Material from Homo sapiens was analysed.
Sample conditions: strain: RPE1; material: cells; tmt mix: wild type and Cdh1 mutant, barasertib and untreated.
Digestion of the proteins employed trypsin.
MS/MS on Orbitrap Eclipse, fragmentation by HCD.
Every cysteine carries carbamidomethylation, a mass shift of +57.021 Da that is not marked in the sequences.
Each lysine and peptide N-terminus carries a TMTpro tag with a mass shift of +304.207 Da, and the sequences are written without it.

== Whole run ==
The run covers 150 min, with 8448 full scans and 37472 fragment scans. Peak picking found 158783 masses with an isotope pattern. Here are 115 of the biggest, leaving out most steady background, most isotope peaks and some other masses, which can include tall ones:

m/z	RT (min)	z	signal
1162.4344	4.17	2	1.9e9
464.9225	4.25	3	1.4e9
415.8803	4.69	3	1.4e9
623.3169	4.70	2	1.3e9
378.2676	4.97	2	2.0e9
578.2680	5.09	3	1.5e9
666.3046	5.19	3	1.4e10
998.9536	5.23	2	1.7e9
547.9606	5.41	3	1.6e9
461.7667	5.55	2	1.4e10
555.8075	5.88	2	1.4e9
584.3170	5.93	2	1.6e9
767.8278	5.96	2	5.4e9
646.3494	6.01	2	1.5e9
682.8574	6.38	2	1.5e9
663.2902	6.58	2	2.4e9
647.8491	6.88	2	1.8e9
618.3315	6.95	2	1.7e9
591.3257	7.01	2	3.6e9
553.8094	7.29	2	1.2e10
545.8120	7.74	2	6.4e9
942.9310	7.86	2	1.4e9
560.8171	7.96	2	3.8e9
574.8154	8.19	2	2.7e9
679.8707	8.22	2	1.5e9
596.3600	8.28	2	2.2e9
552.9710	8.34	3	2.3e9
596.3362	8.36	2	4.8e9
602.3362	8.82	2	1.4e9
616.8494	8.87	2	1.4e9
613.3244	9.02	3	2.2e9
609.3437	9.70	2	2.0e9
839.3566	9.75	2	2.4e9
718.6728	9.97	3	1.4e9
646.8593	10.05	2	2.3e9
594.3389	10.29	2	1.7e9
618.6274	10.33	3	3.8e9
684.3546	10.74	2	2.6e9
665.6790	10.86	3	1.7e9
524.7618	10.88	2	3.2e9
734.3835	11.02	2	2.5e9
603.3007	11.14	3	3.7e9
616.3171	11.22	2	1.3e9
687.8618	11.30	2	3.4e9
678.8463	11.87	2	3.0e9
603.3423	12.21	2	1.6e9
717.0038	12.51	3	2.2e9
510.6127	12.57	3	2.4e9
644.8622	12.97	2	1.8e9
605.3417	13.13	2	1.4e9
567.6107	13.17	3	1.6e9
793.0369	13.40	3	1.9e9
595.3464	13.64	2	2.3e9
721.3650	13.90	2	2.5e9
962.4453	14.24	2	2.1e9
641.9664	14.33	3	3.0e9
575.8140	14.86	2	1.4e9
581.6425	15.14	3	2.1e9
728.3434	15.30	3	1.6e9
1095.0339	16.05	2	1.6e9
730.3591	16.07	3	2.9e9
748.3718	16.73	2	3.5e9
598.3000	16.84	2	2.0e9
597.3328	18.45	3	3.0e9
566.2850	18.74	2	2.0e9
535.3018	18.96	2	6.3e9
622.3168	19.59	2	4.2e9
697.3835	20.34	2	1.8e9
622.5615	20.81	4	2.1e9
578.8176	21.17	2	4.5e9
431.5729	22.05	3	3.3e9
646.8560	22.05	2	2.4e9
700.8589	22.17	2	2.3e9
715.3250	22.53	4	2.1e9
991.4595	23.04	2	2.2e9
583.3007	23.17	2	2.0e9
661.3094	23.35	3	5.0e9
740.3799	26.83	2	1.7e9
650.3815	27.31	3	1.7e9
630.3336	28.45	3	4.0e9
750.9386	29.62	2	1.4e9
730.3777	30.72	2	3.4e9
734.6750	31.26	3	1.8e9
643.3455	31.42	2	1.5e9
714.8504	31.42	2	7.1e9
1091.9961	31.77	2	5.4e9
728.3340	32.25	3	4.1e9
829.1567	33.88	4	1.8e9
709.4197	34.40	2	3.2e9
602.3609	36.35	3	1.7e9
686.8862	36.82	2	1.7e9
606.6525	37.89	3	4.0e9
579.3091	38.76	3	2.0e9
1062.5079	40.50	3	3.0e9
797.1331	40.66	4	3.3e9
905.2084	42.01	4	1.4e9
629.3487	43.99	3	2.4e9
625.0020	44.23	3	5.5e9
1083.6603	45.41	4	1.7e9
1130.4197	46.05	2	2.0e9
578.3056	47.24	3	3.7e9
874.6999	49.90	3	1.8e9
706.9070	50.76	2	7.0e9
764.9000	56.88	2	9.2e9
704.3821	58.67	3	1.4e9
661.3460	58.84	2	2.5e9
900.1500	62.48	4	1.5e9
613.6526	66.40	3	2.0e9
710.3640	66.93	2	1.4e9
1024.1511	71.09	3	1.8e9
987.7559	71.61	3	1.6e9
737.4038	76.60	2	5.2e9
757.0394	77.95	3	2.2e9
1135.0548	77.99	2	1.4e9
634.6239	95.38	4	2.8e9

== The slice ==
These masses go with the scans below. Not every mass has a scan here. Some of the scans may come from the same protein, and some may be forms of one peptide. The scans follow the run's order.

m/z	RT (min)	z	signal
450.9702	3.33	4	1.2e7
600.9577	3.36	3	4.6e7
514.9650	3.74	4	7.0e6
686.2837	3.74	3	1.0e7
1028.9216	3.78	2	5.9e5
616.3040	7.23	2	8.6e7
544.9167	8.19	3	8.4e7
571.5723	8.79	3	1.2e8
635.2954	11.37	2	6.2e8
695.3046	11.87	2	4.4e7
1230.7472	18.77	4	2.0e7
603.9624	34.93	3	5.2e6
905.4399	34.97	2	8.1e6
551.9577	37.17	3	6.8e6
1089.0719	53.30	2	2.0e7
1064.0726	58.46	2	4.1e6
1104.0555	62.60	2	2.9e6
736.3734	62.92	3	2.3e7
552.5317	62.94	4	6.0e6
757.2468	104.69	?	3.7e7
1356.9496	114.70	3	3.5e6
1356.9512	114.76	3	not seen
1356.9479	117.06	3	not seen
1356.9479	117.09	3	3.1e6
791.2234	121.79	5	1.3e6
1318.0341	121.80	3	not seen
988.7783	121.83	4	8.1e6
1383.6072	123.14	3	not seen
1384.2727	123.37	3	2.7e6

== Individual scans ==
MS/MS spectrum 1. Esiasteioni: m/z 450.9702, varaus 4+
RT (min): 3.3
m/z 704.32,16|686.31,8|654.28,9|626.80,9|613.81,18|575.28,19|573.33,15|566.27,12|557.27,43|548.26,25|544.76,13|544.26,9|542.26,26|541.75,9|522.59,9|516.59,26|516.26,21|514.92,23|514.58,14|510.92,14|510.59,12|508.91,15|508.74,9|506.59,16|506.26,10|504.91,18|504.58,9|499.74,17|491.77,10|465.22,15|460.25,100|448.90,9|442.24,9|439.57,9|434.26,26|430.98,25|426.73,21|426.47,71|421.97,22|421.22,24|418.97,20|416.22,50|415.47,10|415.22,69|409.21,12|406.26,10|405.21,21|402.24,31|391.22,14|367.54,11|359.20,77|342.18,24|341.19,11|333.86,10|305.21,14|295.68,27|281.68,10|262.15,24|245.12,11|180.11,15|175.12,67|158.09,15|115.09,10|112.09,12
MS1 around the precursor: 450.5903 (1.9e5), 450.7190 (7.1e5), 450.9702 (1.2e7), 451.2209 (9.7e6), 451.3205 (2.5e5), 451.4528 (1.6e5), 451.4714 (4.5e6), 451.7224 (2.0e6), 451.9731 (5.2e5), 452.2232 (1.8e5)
Shortlist: {"ERPSS(+79.97)REDTPSR": 0.70, "ERPS(+79.97)SREDTPSR": 0.30}
Labelled peaks for the first candidate: {"112.09": "imm(R-NH3)", "158.09": "y1-NH3", "175.12": "y1", "180.11": "y3++", "245.12": "y2-NH3", "262.15": "y2", "295.68": "b2++", "305.21": "cleaved tag", "341.19": "y3-H2O", "342.18": "y3-NH3", "359.20": "y3", "406.26": "a1", "426.47": "parent-H3PO4++++", "426.73": "parent-H3PO4++++ isotope", "434.26": "b1", "442.24": "y4-H2O", "460.25": "y4", "465.22": "y8-H3PO4++", "508.74": "y9-H3PO4++", "557.27": "y5-H2O", "573.33": "b2-NH3", "575.28": "y5", "686.31": "y6-H2O", "704.32": "y6"}

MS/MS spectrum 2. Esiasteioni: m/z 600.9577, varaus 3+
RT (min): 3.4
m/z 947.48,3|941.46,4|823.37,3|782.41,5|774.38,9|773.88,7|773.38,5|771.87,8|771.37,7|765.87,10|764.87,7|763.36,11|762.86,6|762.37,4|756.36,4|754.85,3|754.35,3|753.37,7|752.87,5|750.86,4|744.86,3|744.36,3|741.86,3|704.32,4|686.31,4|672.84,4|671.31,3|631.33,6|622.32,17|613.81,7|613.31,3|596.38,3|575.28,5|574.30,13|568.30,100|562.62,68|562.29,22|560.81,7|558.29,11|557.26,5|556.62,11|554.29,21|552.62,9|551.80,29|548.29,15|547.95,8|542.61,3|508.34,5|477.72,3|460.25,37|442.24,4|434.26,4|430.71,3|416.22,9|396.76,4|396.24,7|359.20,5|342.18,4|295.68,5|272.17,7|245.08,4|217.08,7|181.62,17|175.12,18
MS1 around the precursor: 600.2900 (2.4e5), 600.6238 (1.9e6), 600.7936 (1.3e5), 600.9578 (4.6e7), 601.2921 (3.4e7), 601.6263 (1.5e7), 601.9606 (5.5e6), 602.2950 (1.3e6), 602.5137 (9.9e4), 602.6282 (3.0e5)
Shortlist: {"ERPSS(+79.97)REDTPSR": 0.65, "ERPS(+79.97)SREDTPSR": 0.35}
Labelled peaks for the first candidate: {"175.12": "y1", "295.68": "b2++", "342.18": "y3-NH3", "359.20": "y3", "430.71": "y7++", "434.26": "b1", "442.24": "y4-H2O", "460.25": "y4", "557.26": "y5-H2O", "568.30": "parent-H3PO4+++", "575.28": "y5", "622.32": "b8-H3PO4++", "671.31": "b8++", "672.84": "b9-H3PO4++", "686.31": "y6-H2O", "704.32": "y6"}

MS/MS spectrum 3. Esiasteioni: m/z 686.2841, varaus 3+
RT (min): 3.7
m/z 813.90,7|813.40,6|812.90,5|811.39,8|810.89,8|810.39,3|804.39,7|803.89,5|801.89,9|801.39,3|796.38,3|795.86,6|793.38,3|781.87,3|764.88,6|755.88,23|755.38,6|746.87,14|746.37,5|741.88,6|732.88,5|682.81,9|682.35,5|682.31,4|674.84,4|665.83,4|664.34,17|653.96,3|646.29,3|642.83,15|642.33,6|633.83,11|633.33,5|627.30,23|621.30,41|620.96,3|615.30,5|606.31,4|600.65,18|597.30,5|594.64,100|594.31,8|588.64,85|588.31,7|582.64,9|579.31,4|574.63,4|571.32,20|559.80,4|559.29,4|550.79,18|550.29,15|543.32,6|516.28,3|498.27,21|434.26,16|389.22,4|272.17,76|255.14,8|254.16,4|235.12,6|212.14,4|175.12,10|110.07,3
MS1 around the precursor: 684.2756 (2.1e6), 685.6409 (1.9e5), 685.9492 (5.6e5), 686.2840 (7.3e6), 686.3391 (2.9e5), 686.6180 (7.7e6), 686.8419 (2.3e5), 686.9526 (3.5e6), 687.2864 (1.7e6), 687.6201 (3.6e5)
Shortlist: {"EHPHS(+79.97)RS(+79.97)PS(+79.97)PEPR": 0.95}
Labelled peaks: {"110.07": "imm(H)", "175.12": "y1", "254.16": "y2-H2O", "255.14": "y2-NH3", "272.17": "y2", "434.26": "b1", "498.27": "y4", "543.32": "a2", "571.32": "b2", "664.34": "y6-H3PO4"}

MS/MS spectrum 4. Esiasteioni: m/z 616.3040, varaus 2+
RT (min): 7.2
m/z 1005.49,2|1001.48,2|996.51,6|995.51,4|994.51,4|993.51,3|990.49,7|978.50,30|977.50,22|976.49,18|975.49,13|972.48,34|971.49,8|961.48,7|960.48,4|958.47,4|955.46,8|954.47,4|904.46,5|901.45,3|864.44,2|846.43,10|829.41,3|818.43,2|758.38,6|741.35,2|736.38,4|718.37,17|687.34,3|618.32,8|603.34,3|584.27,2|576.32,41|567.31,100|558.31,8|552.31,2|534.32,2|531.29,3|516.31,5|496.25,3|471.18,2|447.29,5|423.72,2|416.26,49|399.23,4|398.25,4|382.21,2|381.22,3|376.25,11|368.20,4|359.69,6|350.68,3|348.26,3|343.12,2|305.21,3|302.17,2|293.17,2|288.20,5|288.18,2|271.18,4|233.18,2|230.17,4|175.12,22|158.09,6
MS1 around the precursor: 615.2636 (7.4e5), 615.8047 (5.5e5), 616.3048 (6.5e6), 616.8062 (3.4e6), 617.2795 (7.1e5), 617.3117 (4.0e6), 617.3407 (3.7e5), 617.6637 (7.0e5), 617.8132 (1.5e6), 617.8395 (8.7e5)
Shortlist: {"AAS(+79.97)SDQLR": 0.95, "AASS(+79.97)DQLR": 0.05}
Labelled peaks for the first candidate: {"158.09": "y1-NH3", "175.12": "y1", "271.18": "y2-NH3", "288.20": "y2", "305.21": "cleaved tag", "348.26": "a1", "376.25": "b1", "398.25": "y3-H2O", "399.23": "y3-NH3", "416.26": "y3", "447.29": "b2", "516.31": "b3-H3PO4", "531.29": "y4", "567.31": "parent-H3PO4++", "603.34": "b4-H3PO4", "618.32": "y5", "687.34": "y6-H3PO4", "718.37": "b5-H3PO4", "758.38": "y7-H3PO4", "846.43": "b6-H3PO4"}

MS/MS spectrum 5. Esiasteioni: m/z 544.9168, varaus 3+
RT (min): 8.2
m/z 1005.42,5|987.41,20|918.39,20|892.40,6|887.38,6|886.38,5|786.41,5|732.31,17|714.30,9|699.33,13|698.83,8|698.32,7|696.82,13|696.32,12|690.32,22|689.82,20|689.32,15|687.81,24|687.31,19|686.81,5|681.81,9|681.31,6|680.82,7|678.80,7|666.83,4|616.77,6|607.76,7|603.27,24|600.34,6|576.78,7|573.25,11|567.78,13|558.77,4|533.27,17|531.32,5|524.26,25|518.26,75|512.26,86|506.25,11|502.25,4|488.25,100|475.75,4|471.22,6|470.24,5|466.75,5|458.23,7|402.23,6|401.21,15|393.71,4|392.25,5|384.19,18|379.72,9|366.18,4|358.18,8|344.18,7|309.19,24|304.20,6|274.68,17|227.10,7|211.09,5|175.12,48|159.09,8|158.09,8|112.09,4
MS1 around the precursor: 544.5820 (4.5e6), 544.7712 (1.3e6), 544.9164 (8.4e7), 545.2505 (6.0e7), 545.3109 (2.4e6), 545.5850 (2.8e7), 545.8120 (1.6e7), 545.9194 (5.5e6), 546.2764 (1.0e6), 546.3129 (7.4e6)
Shortlist: {"SRS(+79.97)WEDSPER": 0.99}
Labelled peaks: {"112.09": "imm(R-NH3)", "158.09": "y1-NH3", "159.09": "imm(W)", "175.12": "y1", "227.10": "internal PE", "274.68": "b2++", "309.19": "b3-H3PO4++", "358.18": "b3++", "384.19": "y3-NH3", "392.25": "b1", "401.21": "y3", "402.23": "b4-H3PO4++", "466.75": "b5-H3PO4++", "470.24": "y4-H2O", "471.22": "y4-NH3", "488.25": "y4", "512.26": "parent-H3PO4+++", "524.26": "b6-H3PO4++", "531.32": "b2-NH3", "567.78": "b7-H3PO4++", "573.25": "b6++", "603.27": "y5", "607.76": "b7-H2O++", "616.77": "b7++", "680.82": "b9-H3PO4++", "698.32": "b3-NH3", "714.30": "y6-H2O", "732.31": "y6", "918.39": "y7", "987.41": "y8-H3PO4"}

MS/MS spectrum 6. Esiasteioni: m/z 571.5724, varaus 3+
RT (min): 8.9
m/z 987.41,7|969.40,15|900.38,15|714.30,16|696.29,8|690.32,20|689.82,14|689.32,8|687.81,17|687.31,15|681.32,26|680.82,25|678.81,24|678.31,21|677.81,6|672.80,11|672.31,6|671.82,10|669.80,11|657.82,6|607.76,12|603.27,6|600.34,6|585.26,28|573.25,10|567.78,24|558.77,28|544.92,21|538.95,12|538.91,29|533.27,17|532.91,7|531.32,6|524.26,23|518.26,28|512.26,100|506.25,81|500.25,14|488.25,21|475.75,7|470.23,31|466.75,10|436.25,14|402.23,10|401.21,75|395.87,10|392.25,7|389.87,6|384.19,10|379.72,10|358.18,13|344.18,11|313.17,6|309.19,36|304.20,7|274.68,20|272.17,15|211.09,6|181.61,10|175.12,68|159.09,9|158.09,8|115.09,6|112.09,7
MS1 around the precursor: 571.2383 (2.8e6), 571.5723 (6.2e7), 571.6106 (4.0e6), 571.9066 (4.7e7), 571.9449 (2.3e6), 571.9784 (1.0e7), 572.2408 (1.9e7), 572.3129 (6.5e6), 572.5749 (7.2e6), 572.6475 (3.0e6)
Compared with scan 5, the neutral mass is about 79.97 Da heavier. The peaks in common include that scan's b1, b2++, b3++, b6++, y1 and y3.
Shortlist: {"SRS(+79.97)WEDS(+79.97)PER": 0.99}
Labelled peaks: {"112.09": "imm(R-NH3)", "158.09": "y1-NH3", "159.09": "imm(W)", "175.12": "y1", "274.68": "b2++", "309.19": "b3-H3PO4++", "358.18": "b3++", "384.19": "y3-NH3", "392.25": "b1", "401.21": "y3", "402.23": "b4-H3PO4++", "466.75": "b5-H3PO4++", "470.23": "y4-H3PO4", "524.26": "b6-H3PO4++", "531.32": "b2-NH3", "538.91": "parent-H3PO4+++", "573.25": "b6++", "585.26": "y5-H3PO4", "607.76": "b7-H3PO4++", "714.30": "y6-H3PO4", "900.38": "y7-H3PO4"}

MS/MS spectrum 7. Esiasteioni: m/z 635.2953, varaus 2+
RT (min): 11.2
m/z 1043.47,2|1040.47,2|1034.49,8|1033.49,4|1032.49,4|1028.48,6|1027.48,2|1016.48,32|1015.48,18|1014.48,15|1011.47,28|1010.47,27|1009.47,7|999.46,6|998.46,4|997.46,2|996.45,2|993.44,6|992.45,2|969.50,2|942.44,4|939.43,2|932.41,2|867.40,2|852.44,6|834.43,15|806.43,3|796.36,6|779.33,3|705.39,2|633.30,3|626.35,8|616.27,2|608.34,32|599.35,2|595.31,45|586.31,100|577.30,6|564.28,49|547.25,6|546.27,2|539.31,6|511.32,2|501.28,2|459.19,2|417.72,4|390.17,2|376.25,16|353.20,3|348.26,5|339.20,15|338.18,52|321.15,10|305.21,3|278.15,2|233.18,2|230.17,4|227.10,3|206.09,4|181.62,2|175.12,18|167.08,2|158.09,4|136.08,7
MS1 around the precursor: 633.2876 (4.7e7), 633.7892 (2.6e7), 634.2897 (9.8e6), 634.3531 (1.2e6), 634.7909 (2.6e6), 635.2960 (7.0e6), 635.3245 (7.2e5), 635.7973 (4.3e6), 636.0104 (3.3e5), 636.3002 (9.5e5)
Shortlist: {"AYS(+79.97)PEYR": 0.99}
Labelled peaks: {"136.08": "imm(Y)", "158.09": "y1-NH3", "175.12": "y1", "227.10": "internal PE", "305.21": "cleaved tag", "321.15": "y2-NH3", "338.18": "y2", "348.26": "a1", "376.25": "b1", "390.17": "internal PEY", "511.32": "a2", "539.31": "b2", "546.27": "y4-H2O", "547.25": "y4-NH3", "564.28": "y4", "586.31": "parent-H3PO4++", "608.34": "b3-H3PO4", "633.30": "y5-H3PO4", "705.39": "b4-H3PO4", "796.36": "y6-H3PO4", "834.43": "b5-H3PO4", "932.41": "b5"}

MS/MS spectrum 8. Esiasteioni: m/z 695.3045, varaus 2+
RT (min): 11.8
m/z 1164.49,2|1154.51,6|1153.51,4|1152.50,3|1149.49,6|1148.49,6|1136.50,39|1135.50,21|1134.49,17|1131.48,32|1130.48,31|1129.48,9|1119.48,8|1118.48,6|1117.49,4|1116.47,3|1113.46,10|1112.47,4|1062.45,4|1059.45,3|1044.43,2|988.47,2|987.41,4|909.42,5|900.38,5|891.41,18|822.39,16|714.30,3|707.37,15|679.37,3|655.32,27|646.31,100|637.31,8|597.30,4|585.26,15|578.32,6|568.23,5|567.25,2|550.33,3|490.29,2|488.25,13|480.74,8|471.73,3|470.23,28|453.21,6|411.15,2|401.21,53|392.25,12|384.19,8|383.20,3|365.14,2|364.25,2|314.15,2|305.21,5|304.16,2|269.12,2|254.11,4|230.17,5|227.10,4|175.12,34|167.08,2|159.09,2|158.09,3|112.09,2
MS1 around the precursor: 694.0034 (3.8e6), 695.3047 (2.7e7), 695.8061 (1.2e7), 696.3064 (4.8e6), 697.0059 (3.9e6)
Against scan 5, this peptide measures about 243.13 Da lighter. The peaks in common include scan 5's b1, y1 and y3.
Shortlist: {"SWEDS(+79.97)PER": 0.99}
Labelled peaks: {"112.09": "imm(R-NH3)", "158.09": "y1-NH3", "159.09": "imm(W)", "175.12": "y1", "227.10": "internal PE", "304.16": "y2", "305.21": "cleaved tag", "364.25": "a1", "383.20": "y3-H2O", "384.19": "y3-NH3", "392.25": "b1", "401.21": "y3", "470.23": "y4-H3PO4", "550.33": "a2", "578.32": "b2", "585.26": "y5-H3PO4", "646.31": "parent-H3PO4++", "679.37": "a3", "707.37": "b3", "714.30": "y6-H3PO4", "822.39": "b4", "891.41": "b5-H3PO4", "900.38": "y7-H3PO4", "988.47": "b6-H3PO4"}

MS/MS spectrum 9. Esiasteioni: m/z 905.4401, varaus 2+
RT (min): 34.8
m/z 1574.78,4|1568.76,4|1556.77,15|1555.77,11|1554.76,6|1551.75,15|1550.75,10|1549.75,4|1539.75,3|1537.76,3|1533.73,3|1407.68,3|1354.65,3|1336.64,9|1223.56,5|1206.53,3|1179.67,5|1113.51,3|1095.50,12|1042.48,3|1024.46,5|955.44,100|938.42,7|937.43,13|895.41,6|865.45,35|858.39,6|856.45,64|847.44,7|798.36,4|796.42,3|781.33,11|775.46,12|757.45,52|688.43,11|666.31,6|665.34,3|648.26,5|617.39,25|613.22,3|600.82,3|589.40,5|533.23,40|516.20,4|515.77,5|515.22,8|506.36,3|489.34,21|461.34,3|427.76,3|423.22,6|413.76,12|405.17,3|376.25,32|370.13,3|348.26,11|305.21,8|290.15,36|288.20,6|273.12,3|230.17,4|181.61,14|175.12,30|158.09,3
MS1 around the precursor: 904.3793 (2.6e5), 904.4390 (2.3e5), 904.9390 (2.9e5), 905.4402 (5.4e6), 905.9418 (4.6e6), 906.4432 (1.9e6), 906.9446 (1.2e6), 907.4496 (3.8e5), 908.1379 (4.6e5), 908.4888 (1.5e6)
Shortlist: {"ALQAS(+79.97)PPLDQDDR": 0.99}
Labelled peaks: {"158.09": "y1-NH3", "175.12": "y1", "273.12": "y2-NH3", "290.15": "y2", "305.21": "cleaved tag", "348.26": "a1", "376.25": "b1", "405.17": "y3", "423.22": "internal PPLD", "461.34": "a2", "489.34": "b2", "515.22": "y4-H2O", "516.20": "y4-NH3", "533.23": "y4", "589.40": "a3", "617.39": "b3", "648.26": "y5", "666.31": "internal PPLDQD", "688.43": "b4", "757.45": "b5-H3PO4", "856.45": "parent-H3PO4++", "858.39": "y7", "937.43": "y8-H2O", "938.42": "y8-NH3", "955.44": "y8", "1024.46": "y9-H3PO4", "1095.50": "y10-H3PO4", "1179.67": "b9-H3PO4", "1223.56": "y11-H3PO4", "1336.64": "y12-H3PO4"}

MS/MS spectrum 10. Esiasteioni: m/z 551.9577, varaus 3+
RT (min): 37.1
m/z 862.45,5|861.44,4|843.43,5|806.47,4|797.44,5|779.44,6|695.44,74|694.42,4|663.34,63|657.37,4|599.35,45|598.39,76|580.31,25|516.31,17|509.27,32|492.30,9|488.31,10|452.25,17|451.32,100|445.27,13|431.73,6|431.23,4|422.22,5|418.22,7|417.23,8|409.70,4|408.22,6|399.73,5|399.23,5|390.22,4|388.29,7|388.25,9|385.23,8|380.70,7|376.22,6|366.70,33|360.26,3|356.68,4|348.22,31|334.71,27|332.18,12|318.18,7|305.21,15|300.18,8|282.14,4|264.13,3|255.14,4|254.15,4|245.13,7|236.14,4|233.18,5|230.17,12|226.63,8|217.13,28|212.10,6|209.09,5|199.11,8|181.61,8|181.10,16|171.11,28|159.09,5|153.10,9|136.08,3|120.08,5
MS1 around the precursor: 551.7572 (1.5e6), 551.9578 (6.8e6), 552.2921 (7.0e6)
Shortlist: {"M(+15.99)GAT(+79.97)PTPFK": 0.99}
Labelled peaks: {"120.08": "imm(F)", "171.11": "internal PT-CO", "181.10": "internal PT-H2O", "199.11": "internal PT", "217.13": "internal PF-CO", "245.13": "internal PF", "305.21": "cleaved tag", "348.22": "y3++", "445.27": "b2-CH4SO", "451.32": "y1", "452.25": "b1", "509.27": "b2", "516.31": "b3-CH4SO", "580.31": "b3", "598.39": "y2", "663.34": "b4-H3PO4", "695.44": "y3", "861.44": "b6-H3PO4", "862.45": "b6-H3PO4 isotope"}

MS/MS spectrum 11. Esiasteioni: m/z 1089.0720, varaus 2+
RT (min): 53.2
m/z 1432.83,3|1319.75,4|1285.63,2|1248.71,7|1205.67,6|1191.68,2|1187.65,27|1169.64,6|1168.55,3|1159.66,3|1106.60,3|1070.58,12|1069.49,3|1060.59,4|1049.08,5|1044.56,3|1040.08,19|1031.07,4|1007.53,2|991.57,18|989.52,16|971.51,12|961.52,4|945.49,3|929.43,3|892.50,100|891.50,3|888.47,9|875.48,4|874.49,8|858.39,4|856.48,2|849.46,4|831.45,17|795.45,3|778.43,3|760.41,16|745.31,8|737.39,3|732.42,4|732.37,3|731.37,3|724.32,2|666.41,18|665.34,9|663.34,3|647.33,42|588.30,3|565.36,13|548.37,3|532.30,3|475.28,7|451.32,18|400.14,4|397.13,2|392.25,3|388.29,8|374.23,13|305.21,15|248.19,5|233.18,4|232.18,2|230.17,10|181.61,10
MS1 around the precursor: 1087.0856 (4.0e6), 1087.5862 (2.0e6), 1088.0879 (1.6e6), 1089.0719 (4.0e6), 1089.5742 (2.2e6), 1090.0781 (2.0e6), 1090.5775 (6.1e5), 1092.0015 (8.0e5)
Shortlist: {"ST(+79.97)GDIAGTVVPETNK": 0.55, "S(+79.97)TGDIAGTVVPETNK": 0.45}
Labelled peaks for the first candidate: {"305.21": "cleaved tag", "392.25": "b1", "451.32": "y1", "475.28": "b2-H3PO4", "532.30": "b3-H3PO4", "565.36": "y2", "647.33": "b4-H3PO4", "666.41": "y3", "745.31": "b4", "760.41": "b5-H3PO4", "778.43": "y4-NH3", "795.45": "y4", "831.45": "b6-H3PO4", "858.39": "b5", "874.49": "y5-H2O", "875.48": "y5-NH3", "888.47": "b7-H3PO4", "892.50": "y5", "929.43": "b6", "989.52": "b8-H3PO4", "991.57": "y6", "1040.08": "parent-H3PO4++", "1069.49": "b8-H2O", "1168.55": "b9-H2O", "1187.65": "b10-H3PO4", "1191.68": "y8", "1248.71": "y9", "1285.63": "b10", "1319.75": "y10", "1432.83": "y11"}

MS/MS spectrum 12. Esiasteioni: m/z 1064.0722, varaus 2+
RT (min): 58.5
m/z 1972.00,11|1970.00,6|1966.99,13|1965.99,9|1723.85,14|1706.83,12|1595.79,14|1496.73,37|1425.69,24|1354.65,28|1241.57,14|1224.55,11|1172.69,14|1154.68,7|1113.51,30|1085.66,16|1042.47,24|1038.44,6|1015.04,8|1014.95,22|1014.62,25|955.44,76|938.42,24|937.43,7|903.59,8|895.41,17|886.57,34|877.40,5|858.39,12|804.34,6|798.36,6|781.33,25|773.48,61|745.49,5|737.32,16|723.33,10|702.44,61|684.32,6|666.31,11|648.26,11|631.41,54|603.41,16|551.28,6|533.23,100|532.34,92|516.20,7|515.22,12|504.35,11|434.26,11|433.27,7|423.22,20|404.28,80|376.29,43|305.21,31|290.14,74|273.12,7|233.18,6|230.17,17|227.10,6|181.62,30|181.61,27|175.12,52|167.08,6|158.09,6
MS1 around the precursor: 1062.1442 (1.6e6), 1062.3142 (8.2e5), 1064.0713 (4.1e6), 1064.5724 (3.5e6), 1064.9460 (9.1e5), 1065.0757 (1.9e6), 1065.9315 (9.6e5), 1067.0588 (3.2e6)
Compared with scan 9, the neutral mass is about 317.26 Da heavier. Shared peaks include scan 9's y1, y2, y4, y5, y7 and y8.
Shortlist: {"VQVAALQASPPLDQDDR": 0.99}
Labelled peaks: {"158.09": "y1-NH3", "175.12": "y1", "273.12": "y2-NH3", "290.14": "y2", "305.21": "cleaved tag", "376.29": "a1", "404.28": "b1", "423.22": "internal PPLD", "504.35": "a2", "515.22": "y4-H2O", "516.20": "y4-NH3", "532.34": "b2", "533.23": "y4", "551.28": "internal PPLDQ", "603.41": "a3", "631.41": "b3", "648.26": "y5", "666.31": "internal PPLDQD", "702.44": "b4", "745.49": "a5", "773.48": "b5", "858.39": "y7", "886.57": "b6", "937.43": "y8-H2O", "938.42": "y8-NH3", "955.44": "y8", "1014.62": "b7", "1042.47": "y9", "1085.66": "b8", "1113.51": "y10", "1154.68": "b9-H2O", "1172.69": "b9", "1224.55": "y11-NH3", "1241.57": "y11", "1354.65": "y12", "1425.69": "y13", "1496.73": "y14", "1595.79": "y15", "1706.83": "y16-NH3", "1723.85": "y16"}

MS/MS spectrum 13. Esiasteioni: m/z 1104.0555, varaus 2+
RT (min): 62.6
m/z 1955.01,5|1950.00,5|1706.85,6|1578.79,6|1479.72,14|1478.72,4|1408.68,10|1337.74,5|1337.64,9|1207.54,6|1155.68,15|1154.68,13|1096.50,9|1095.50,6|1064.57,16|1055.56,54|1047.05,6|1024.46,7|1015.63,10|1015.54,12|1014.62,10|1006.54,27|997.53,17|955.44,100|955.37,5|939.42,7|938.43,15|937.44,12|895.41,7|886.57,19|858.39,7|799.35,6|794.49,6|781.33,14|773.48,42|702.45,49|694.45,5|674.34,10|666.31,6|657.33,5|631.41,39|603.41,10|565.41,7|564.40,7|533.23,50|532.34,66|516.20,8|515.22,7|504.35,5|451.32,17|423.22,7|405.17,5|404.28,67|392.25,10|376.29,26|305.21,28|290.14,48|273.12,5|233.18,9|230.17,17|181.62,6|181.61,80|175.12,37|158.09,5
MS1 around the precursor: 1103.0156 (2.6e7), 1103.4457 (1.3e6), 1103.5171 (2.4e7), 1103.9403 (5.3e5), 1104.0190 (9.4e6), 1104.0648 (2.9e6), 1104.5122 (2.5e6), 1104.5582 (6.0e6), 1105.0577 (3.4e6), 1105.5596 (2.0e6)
Against scan 12, this peptide measures about 79.97 Da heavier. Recurring here: scan 12's b5, b6, b7, y1, y2, y4, y7 and y8.
Shortlist: {"VQVAALQAS(+79.97)PPLDQDDR": 0.99}
Labelled peaks: {"158.09": "y1-NH3", "175.12": "y1", "273.12": "y2-NH3", "290.14": "y2", "305.21": "cleaved tag", "376.29": "a1", "404.28": "b1", "405.17": "y3", "423.22": "internal PPLD", "504.35": "a2", "515.22": "y4-H2O", "516.20": "y4-NH3", "532.34": "b2", "533.23": "y4", "603.41": "a3", "631.41": "b3", "666.31": "internal PPLDQD", "702.45": "b4", "773.48": "b5", "858.39": "y7", "886.57": "b6", "937.44": "y8-H2O", "955.44": "y8", "1014.62": "b7", "1015.63": "b7 isotope", "1024.46": "y9-H3PO4", "1095.50": "y10-H3PO4", "1154.68": "b9-H3PO4", "1155.68": "b9-H3PO4 isotope", "1478.72": "y14-H3PO4"}

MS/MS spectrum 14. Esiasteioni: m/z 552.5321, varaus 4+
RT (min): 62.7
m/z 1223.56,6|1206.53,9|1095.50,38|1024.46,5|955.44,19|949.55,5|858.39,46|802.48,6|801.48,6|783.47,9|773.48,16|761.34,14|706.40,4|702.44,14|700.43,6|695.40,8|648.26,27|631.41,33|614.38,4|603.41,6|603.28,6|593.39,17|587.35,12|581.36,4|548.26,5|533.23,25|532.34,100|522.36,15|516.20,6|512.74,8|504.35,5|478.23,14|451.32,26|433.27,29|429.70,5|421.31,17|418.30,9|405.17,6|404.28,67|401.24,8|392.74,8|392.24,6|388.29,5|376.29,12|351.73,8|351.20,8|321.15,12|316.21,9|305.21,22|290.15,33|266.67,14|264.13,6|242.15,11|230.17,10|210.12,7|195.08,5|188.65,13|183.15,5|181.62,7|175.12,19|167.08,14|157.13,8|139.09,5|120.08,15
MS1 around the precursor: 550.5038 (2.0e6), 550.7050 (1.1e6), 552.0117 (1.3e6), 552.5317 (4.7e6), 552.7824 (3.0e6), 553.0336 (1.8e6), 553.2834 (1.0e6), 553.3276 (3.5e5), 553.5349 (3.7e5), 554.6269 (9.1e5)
The same neutral mass as scan 13, in a different charge state and at about the same time. Recurring here: scan 13's b4, b5, y1, y2, y3, y4, y7 and y8.
Shortlist: {"VQVAALQAS(+79.97)PPLDQDDR": 0.99}
Labelled peaks: {"175.12": "y1", "242.15": "internal LQ", "290.15": "y2", "305.21": "cleaved tag", "376.29": "a1", "404.28": "b1", "405.17": "y3", "429.70": "y7++", "478.23": "y8++", "504.35": "a2", "512.74": "y9-H3PO4++", "516.20": "y4-NH3", "532.34": "b2", "533.23": "y4", "548.26": "y10-H3PO4++", "603.41": "a3", "614.38": "b3-NH3", "631.41": "b3", "648.26": "y5", "702.44": "b4", "761.34": "y6", "773.48": "b5", "858.39": "y7", "955.44": "y8", "1024.46": "y9-H3PO4", "1095.50": "y10-H3PO4", "1223.56": "y11-H3PO4"}

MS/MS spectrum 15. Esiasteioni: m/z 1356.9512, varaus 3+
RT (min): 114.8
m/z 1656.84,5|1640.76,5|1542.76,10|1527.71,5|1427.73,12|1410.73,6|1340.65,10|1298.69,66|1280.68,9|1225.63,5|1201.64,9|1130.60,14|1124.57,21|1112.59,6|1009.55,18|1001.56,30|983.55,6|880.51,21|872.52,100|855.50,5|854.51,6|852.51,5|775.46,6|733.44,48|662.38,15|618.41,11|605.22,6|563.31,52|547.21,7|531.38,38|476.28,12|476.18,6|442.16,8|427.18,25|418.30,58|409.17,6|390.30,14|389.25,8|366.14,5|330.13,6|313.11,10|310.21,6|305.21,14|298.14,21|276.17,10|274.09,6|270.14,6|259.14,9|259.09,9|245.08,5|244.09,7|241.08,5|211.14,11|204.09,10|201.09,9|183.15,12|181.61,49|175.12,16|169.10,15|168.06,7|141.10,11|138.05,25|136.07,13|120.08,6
Shortlist: {"LISDFEDTDGEGGAYT(+79.97)DNELDEPAEEPLVSSITR": 0.85, "LISDFEDTDGEGGAY(+79.97)TDNELDEPAEEPLVSSITR": 0.15}
Labelled peaks for the first candidate: {"120.08": "imm(F)", "136.07": "imm(Y)", "141.10": "internal PA-CO", "169.10": "internal PA", "175.12": "y1", "183.15": "internal PL-CO", "201.09": "internal AE", "211.14": "internal PL", "241.08": "internal EE-H2O", "244.09": "internal NE", "245.08": "internal ED", "259.09": "internal EE", "259.14": "y2-NH3", "276.17": "y2", "298.14": "internal EPA", "305.21": "cleaved tag", "310.21": "internal PLV", "330.13": "internal AEE", "389.25": "y3", "390.30": "a1", "418.30": "b1", "427.18": "internal EPAE", "476.28": "y4", "531.38": "b2", "563.31": "y5", "618.41": "b3", "662.38": "y6", "733.44": "b4", "775.46": "y7", "852.51": "a5", "854.51": "y8-H2O", "855.50": "y8-NH3", "872.52": "y8", "880.51": "b5", "983.55": "y9-H2O", "1001.56": "y9", "1009.55": "b6", "1112.59": "y10-H2O", "1124.57": "b7", "1130.60": "y10", "1201.64": "y11", "1225.63": "b8", "1280.68": "y12-H2O", "1298.69": "y12", "1340.65": "b9", "1427.73": "y13", "1542.76": "y14", "1640.76": "b13"}

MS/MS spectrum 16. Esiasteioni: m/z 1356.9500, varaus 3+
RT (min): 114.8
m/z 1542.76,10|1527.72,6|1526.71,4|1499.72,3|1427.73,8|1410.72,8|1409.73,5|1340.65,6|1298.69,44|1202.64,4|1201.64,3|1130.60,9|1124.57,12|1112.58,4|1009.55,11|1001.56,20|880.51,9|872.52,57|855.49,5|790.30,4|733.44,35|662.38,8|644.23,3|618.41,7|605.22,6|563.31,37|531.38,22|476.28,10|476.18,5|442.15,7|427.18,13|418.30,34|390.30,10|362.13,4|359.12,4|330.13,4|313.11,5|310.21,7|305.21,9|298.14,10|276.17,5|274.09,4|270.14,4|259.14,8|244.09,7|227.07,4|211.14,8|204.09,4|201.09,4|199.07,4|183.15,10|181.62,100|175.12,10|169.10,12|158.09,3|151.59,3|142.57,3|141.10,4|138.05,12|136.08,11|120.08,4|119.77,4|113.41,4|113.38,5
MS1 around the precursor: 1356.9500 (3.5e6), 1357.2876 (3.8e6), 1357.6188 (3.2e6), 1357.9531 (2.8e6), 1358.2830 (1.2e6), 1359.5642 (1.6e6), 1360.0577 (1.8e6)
Same precursor as scan 15 and at about the same time. Shared peaks include scan 15's y6, y8, y9, y10, y11, y12, y13 and y14.
Shortlist: {"LISDFEDTDGEGGAYT(+79.97)DNELDEPAEEPLVSSITR": 0.65, "LISDFEDTDGEGGAY(+79.97)TDNELDEPAEEPLVSSITR": 0.35}
Labelled peaks for the first candidate: {"120.08": "imm(F)", "136.08": "imm(Y)", "141.10": "internal PA-CO", "158.09": "y1-NH3", "169.10": "internal PA", "175.12": "y1", "183.15": "internal PL-CO", "201.09": "internal AE", "211.14": "internal PL", "244.09": "internal NE", "259.14": "y2-NH3", "276.17": "y2", "298.14": "internal EPA", "305.21": "cleaved tag", "310.21": "internal PLV", "330.13": "internal AEE", "359.12": "internal DNE", "390.30": "a1", "418.30": "b1", "427.18": "internal EPAE", "476.28": "y4", "531.38": "b2", "563.31": "y5", "618.41": "b3", "662.38": "y6", "733.44": "b4", "855.49": "y8-NH3", "872.52": "y8", "880.51": "b5", "1001.56": "y9", "1009.55": "b6", "1112.58": "y10-H2O", "1124.57": "b7", "1130.60": "y10", "1201.64": "y11", "1202.64": "y11 isotope", "1298.69": "y12", "1340.65": "b9", "1409.73": "y13-H2O", "1410.72": "y13-H2O isotope", "1427.73": "y13", "1526.71": "b11", "1527.72": "b11 isotope", "1542.76": "y14"}

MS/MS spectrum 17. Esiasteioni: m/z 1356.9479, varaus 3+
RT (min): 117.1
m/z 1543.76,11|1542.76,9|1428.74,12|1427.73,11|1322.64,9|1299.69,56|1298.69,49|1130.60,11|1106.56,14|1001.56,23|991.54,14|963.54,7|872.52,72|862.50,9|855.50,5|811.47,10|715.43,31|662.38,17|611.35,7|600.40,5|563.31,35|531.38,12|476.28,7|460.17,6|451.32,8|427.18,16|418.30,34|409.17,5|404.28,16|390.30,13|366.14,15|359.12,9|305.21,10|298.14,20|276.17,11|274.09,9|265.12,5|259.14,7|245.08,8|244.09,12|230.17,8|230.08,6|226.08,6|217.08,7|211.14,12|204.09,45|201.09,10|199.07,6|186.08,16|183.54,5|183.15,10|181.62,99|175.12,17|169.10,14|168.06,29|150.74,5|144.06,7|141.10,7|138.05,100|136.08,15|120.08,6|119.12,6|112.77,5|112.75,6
Same precursor as scan 15, but 2 min later. A modification may sit on another residue here, which would move the fragments between the two sites. The peaks in common include that scan's y5, y6, y8, y9, y10, y12, y13 and y14.
Shortlist: {"LIS(+79.97)DFEDTDGEGGAYTDNELDEPAEEPLVSSITR": 0.99}
Labelled peaks: {"120.08": "imm(F)", "136.08": "imm(Y)", "141.10": "internal PA-CO", "169.10": "internal PA", "175.12": "y1", "183.15": "internal PL-CO", "199.07": "internal DT-H2O", "201.09": "internal AE", "211.14": "internal PL", "217.08": "internal DT", "226.08": "internal NE-H2O", "230.08": "internal DN", "244.09": "internal NE", "245.08": "internal ED", "259.14": "y2-NH3", "265.12": "internal YT", "276.17": "y2", "298.14": "internal EPA", "305.21": "cleaved tag", "359.12": "internal DNE", "390.30": "a1", "418.30": "b1", "427.18": "internal EPAE", "460.17": "internal TDNE", "476.28": "y4", "531.38": "b2", "563.31": "y5", "600.40": "b3-H3PO4", "662.38": "y6", "715.43": "b4-H3PO4", "862.50": "b5-H3PO4", "872.52": "y8", "991.54": "b6-H3PO4", "1001.56": "y9", "1106.56": "b7-H3PO4", "1130.60": "y10", "1298.69": "y12", "1299.69": "y12 isotope", "1322.64": "b9-H3PO4", "1427.73": "y13", "1428.74": "y13 isotope", "1542.76": "y14", "1543.76": "y14 isotope"}

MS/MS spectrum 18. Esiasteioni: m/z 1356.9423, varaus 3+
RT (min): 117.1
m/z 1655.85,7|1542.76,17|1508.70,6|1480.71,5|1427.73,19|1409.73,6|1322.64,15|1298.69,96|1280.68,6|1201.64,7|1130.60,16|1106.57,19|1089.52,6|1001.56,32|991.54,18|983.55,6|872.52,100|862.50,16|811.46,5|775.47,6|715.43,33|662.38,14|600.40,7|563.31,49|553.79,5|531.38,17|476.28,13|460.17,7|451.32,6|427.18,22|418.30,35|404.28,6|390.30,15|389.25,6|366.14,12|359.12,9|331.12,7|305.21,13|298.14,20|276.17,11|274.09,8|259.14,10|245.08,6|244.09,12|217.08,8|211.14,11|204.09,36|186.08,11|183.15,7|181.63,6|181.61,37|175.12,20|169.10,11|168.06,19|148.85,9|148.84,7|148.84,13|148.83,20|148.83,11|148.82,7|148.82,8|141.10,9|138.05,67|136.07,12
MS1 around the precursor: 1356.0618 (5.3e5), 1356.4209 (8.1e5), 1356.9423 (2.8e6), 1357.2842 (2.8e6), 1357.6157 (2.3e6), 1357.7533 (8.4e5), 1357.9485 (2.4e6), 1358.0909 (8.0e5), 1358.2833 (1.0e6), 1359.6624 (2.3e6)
Same precursor as scan 17 and at about the same time. Recurring here: that scan's y5, y6, y8, y9, y10, y12, y13 and y14.
Shortlist: {"LIS(+79.97)DFEDTDGEGGAYTDNELDEPAEEPLVSSITR": 0.90}
Labelled peaks: {"136.07": "imm(Y)", "141.10": "internal PA-CO", "169.10": "internal PA", "175.12": "y1", "183.15": "internal PL-CO", "211.14": "internal PL", "217.08": "internal DT", "244.09": "internal NE", "245.08": "internal ED", "259.14": "y2-NH3", "276.17": "y2", "298.14": "internal EPA", "305.21": "cleaved tag", "331.12": "internal TDN", "359.12": "internal DNE", "389.25": "y3", "390.30": "a1", "418.30": "b1", "427.18": "internal EPAE", "460.17": "internal TDNE", "476.28": "y4", "531.38": "b2", "563.31": "y5", "600.40": "b3-H3PO4", "662.38": "y6", "715.43": "b4-H3PO4", "775.47": "y7", "862.50": "b5-H3PO4", "872.52": "y8", "983.55": "y9-H2O", "991.54": "b6-H3PO4", "1001.56": "y9", "1089.52": "b6", "1106.57": "b7-H3PO4", "1130.60": "y10", "1201.64": "y11", "1280.68": "y12-H2O", "1298.69": "y12", "1322.64": "b9-H3PO4", "1409.73": "y13-H2O", "1427.73": "y13", "1508.70": "b11-H3PO4", "1542.76": "y14", "1655.85": "y15"}

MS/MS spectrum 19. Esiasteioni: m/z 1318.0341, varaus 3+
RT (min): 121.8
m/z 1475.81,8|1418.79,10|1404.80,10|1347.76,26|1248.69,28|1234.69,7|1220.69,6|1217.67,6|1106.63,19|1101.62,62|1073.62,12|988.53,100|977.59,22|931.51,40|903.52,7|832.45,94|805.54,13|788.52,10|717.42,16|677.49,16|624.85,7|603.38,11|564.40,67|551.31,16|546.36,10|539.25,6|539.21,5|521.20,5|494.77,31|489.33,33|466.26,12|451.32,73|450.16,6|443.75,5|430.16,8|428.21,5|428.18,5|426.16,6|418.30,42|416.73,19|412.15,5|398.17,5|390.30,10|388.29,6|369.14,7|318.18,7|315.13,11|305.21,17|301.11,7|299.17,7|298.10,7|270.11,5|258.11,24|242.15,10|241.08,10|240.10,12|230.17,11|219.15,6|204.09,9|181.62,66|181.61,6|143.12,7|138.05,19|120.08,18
Shortlist: {"LAGGNDVGIFVAGIQEGTSAEQEGLQEGDQILK": 0.99}
Labelled peaks: {"120.08": "imm(F)", "240.10": "internal QE-H2O", "242.15": "internal IQ", "258.11": "internal QE", "299.17": "internal GIQ", "301.11": "internal GDQ", "305.21": "cleaved tag", "315.13": "internal QEG", "318.18": "internal GIF", "390.30": "a1", "418.30": "b1", "428.21": "internal GIQE", "430.16": "internal QEGD", "451.32": "y1", "489.33": "b2", "546.36": "b3", "564.40": "y2", "603.38": "b4", "677.49": "y3", "717.42": "b5", "788.52": "y4-NH3", "805.54": "y4", "832.45": "b6", "903.52": "a7", "931.51": "b7", "977.59": "y6", "988.53": "b8", "1073.62": "a9", "1101.62": "b9", "1106.63": "y7", "1217.67": "y8-NH3", "1220.69": "a10", "1234.69": "y8", "1248.69": "b10", "1347.76": "b11", "1404.80": "y10", "1418.79": "b12", "1475.81": "b13"}

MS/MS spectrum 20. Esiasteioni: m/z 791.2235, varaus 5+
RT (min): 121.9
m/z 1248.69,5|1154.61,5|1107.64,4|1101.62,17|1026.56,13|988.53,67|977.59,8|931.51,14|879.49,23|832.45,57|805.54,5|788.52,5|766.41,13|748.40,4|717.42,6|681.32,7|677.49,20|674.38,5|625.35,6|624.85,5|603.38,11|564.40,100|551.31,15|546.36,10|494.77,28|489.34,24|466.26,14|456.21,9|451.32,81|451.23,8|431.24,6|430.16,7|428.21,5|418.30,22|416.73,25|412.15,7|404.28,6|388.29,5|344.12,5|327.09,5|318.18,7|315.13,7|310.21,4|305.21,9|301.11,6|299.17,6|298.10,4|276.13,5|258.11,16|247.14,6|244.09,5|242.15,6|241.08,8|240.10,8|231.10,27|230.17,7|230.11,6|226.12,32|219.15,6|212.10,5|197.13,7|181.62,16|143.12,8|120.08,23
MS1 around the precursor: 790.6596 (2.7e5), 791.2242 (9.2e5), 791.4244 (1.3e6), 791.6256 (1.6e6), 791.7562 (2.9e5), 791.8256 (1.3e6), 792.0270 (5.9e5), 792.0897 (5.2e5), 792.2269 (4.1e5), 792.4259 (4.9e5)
The same neutral mass as scan 19, at another charge and at about the same time. Shared peaks include scan 19's b8, b9, b10, y1, y2, y3, y4 and y6.
Shortlist: {"LAGGNDVGIFVAGIQEGTSAEQEGLQEGDQILK": 0.90}
Labelled peaks: {"120.08": "imm(F)", "219.15": "internal FV-CO", "230.11": "internal QE-CO", "240.10": "internal QE-H2O", "242.15": "internal IQ", "244.09": "internal DQ", "247.14": "internal FV", "258.11": "internal QE", "299.17": "internal GIQ", "301.11": "internal GDQ", "305.21": "cleaved tag", "315.13": "internal QEG", "318.18": "internal GIF", "344.12": "internal GGND", "418.30": "b1", "428.21": "internal GIQE", "430.16": "internal QEGD", "451.32": "y1", "489.34": "b2", "546.36": "b3", "564.40": "y2", "603.38": "b4", "677.49": "y3", "717.42": "b5", "788.52": "y4-NH3", "805.54": "y4", "832.45": "b6", "931.51": "b7", "977.59": "y6", "988.53": "b8", "1101.62": "b9", "1248.69": "b10"}

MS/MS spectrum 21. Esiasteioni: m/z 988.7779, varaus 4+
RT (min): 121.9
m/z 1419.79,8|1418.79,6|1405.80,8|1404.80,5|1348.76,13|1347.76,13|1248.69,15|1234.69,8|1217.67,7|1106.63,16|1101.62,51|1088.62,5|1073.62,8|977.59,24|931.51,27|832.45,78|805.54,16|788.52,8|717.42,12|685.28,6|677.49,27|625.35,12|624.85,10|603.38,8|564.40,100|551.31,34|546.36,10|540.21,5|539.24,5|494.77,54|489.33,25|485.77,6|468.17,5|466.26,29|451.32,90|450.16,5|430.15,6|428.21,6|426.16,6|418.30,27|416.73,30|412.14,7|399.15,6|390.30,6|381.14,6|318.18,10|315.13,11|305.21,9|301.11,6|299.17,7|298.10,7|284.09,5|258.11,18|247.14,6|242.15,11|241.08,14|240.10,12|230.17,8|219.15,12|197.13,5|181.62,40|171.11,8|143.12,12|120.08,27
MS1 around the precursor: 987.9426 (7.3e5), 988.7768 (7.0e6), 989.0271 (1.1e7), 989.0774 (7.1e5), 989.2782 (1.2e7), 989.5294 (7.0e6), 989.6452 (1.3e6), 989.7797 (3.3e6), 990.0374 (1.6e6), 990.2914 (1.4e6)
The same neutral mass as scan 20, at another charge and at about the same time. Recurring here: scan 20's b7, b9, b10, y1, y2, y3, y4 and y6.
Shortlist: {"LAGGNDVGIFVAGIQEGTSAEQEGLQEGDQILK": 0.99}
Labelled peaks: {"120.08": "imm(F)", "143.12": "internal GI-CO", "171.11": "internal GI", "219.15": "internal FV-CO", "240.10": "internal QE-H2O", "242.15": "internal IQ", "247.14": "internal FV", "258.11": "internal QE", "299.17": "internal GIQ", "301.11": "internal GDQ", "305.21": "cleaved tag", "315.13": "internal QEG", "318.18": "internal GIF", "390.30": "a1", "418.30": "b1", "428.21": "internal GIQE", "430.15": "internal QEGD", "451.32": "y1", "489.33": "b2", "546.36": "b3", "564.40": "y2", "603.38": "b4", "677.49": "y3", "717.42": "b5", "788.52": "y4-NH3", "805.54": "y4", "832.45": "b6", "931.51": "b7", "977.59": "y6", "1073.62": "a9", "1088.62": "y7-H2O", "1101.62": "b9", "1106.63": "y7", "1217.67": "y8-NH3", "1234.69": "y8", "1248.69": "b10", "1347.76": "b11", "1348.76": "b11 isotope", "1404.80": "y10", "1405.80": "y10 isotope", "1418.79": "b12", "1419.79": "b12 isotope"}

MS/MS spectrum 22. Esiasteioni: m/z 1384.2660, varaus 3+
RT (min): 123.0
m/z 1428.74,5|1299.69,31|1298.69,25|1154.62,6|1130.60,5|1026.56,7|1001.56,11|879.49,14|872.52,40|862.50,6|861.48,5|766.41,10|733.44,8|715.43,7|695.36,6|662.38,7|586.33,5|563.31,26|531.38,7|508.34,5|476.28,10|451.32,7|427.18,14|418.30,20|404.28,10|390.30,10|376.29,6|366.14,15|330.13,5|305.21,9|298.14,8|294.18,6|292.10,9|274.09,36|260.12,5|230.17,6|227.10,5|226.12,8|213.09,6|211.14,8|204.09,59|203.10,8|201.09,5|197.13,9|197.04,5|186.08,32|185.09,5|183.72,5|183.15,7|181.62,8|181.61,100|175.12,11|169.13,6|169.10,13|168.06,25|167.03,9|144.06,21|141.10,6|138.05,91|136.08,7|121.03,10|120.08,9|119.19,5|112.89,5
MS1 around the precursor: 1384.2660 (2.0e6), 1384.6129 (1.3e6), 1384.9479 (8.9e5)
Shortlist: {"LISDFEDT(+79.97)DGEGGAY(+79.97)TDN(+0.98)ELDEPAEEPLVSSITR via the M+1 peak": 0.40, "LIS(+79.97)DFEDT(+79.97)DGEGGAYTDNELDEPAEEPLVSSITR via the M+2 peak": 0.25, "LIS(+79.97)DFEDTDGEGGAY(+79.97)TDNELDEPAEEPLVSSITR via the M+2 peak": 0.10, "LIS(+79.97)DFEDTDGEGGAYT(+79.97)DNELDEPAEEPLVSSITR via the M+2 peak": 0.10}
Labelled peaks for the first candidate: {"120.08": "imm(F)", "136.08": "imm(Y)", "175.12": "y1", "298.14": "internal EPA", "305.21": "cleaved tag", "330.13": "internal AEE", "390.30": "a1", "418.30": "b1", "427.18": "internal EPAE", "476.28": "y4", "531.38": "b2", "563.31": "y5", "662.38": "y6", "715.43": "b4-H2O", "733.44": "b4", "862.50": "b5-H2O", "872.52": "y8", "1001.56": "y9", "1130.60": "y10", "1298.69": "y12", "1299.69": "y12 isotope"}

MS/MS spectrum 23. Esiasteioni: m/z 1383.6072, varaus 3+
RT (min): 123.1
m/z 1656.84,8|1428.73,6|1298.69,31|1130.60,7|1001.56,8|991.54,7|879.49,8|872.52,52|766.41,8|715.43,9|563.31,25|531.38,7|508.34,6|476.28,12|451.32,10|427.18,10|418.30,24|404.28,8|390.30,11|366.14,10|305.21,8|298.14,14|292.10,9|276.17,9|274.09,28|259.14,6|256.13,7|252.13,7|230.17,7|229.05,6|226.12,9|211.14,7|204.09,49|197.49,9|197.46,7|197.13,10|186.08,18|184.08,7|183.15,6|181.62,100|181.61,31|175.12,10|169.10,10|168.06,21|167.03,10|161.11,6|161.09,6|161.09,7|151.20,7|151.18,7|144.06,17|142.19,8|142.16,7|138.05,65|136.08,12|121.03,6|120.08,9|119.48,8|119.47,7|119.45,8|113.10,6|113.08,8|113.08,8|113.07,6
Shortlist: {"LIS(+79.97)DFEDT(+79.97)DGEGGAYTDNELDEPAEEPLVSSITR": 0.45, "LIS(+79.97)DFEDTDGEGGAY(+79.97)TDNELDEPAEEPLVSSITR": 0.25, "LIS(+79.97)DFEDTDGEGGAYT(+79.97)DNELDEPAEEPLVSSITR": 0.20}
Labelled peaks for the first candidate: {"120.08": "imm(F)", "136.08": "imm(Y)", "175.12": "y1", "259.14": "y2-NH3", "276.17": "y2", "298.14": "internal EPA", "305.21": "cleaved tag", "390.30": "a1", "418.30": "b1", "427.18": "internal EPAE", "476.28": "y4", "531.38": "b2", "563.31": "y5", "715.43": "b4-H3PO4", "872.52": "y8", "991.54": "b6-H3PO4", "1001.56": "y9", "1130.60": "y10", "1298.69": "y12"}

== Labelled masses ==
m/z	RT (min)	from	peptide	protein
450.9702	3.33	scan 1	ERPSS(+79.97)REDTPSR (site uncertain)	TJP2
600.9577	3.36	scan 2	ERPSS(+79.97)REDTPSR (site uncertain)	TJP2
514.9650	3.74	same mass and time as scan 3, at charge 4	EHPHS(+79.97)RS(+79.97)PS(+79.97)PEPR	TJP2
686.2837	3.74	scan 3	EHPHS(+79.97)RS(+79.97)PS(+79.97)PEPR	TJP2
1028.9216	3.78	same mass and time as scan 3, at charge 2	EHPHS(+79.97)RS(+79.97)PS(+79.97)PEPR	TJP2
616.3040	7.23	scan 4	AAS(+79.97)SDQLR (site uncertain)	TJP2
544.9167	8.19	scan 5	SRS(+79.97)WEDSPER	TJP2
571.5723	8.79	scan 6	SRS(+79.97)WEDS(+79.97)PER	TJP2
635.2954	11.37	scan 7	AYS(+79.97)PEYR	TJP2
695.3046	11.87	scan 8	SWEDS(+79.97)PER	TJP2
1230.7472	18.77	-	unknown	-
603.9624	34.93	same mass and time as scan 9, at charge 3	ALQAS(+79.97)PPLDQDDR	TJP2
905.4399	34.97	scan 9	ALQAS(+79.97)PPLDQDDR	TJP2
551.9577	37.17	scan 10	M(+15.99)GAT(+79.97)PTPFK	TJP2
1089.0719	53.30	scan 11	ST(+79.97)GDIAGTVVPETNK (site uncertain)	TJP2
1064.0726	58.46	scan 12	VQVAALQASPPLDQDDR	TJP2
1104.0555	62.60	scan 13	VQVAALQAS(+79.97)PPLDQDDR	TJP2
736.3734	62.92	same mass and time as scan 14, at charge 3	VQVAALQAS(+79.97)PPLDQDDR	TJP2
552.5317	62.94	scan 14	VQVAALQAS(+79.97)PPLDQDDR	TJP2
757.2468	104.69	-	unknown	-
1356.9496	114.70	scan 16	LISDFEDTDGEGGAYT(+79.97)DNELDEPAEEPLVSSITR (site uncertain)	TJP2
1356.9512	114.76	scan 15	LISDFEDTDGEGGAYT(+79.97)DNELDEPAEEPLVSSITR (site uncertain)	TJP2
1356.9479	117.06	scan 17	LIS(+79.97)DFEDTDGEGGAYTDNELDEPAEEPLVSSITR	TJP2
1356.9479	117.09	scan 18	LIS(+79.97)DFEDTDGEGGAYTDNELDEPAEEPLVSSITR	TJP2
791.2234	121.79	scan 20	LAGGNDVGIFVAGIQEGTSAEQEGLQEGDQILK	TJP2
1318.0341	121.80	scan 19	LAGGNDVGIFVAGIQEGTSAEQEGLQEGDQILK	TJP2
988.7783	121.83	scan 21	LAGGNDVGIFVAGIQEGTSAEQEGLQEGDQILK	TJP2
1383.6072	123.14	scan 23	LIS(+79.97)DFEDT(+79.97)DGEGGAYTDNELDEPAEEPLVSSITR (site uncertain)	TJP2
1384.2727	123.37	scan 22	LISDFEDT(+79.97)DGEGGAY(+79.97)TDN(+0.98)ELDEPAEEPLVSSITR via the M+1 peak (modification uncertain)	TJP2

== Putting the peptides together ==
- Scans 1, 2, 3, 4, 5, 6, 7, 8, 9, 10, 11, 12, 13, 14, 15, 16, 17, 18, 19, 20, 21, 22 and 23: 12 peptides of Tight junction protein 2 (TJP2, Q9UDY2). These scans cover residues 122-138, 168-177, 264-270, 288-300, 437-448, 452-475, 525-557, 918-951 and 976-983 of its 1190 residues.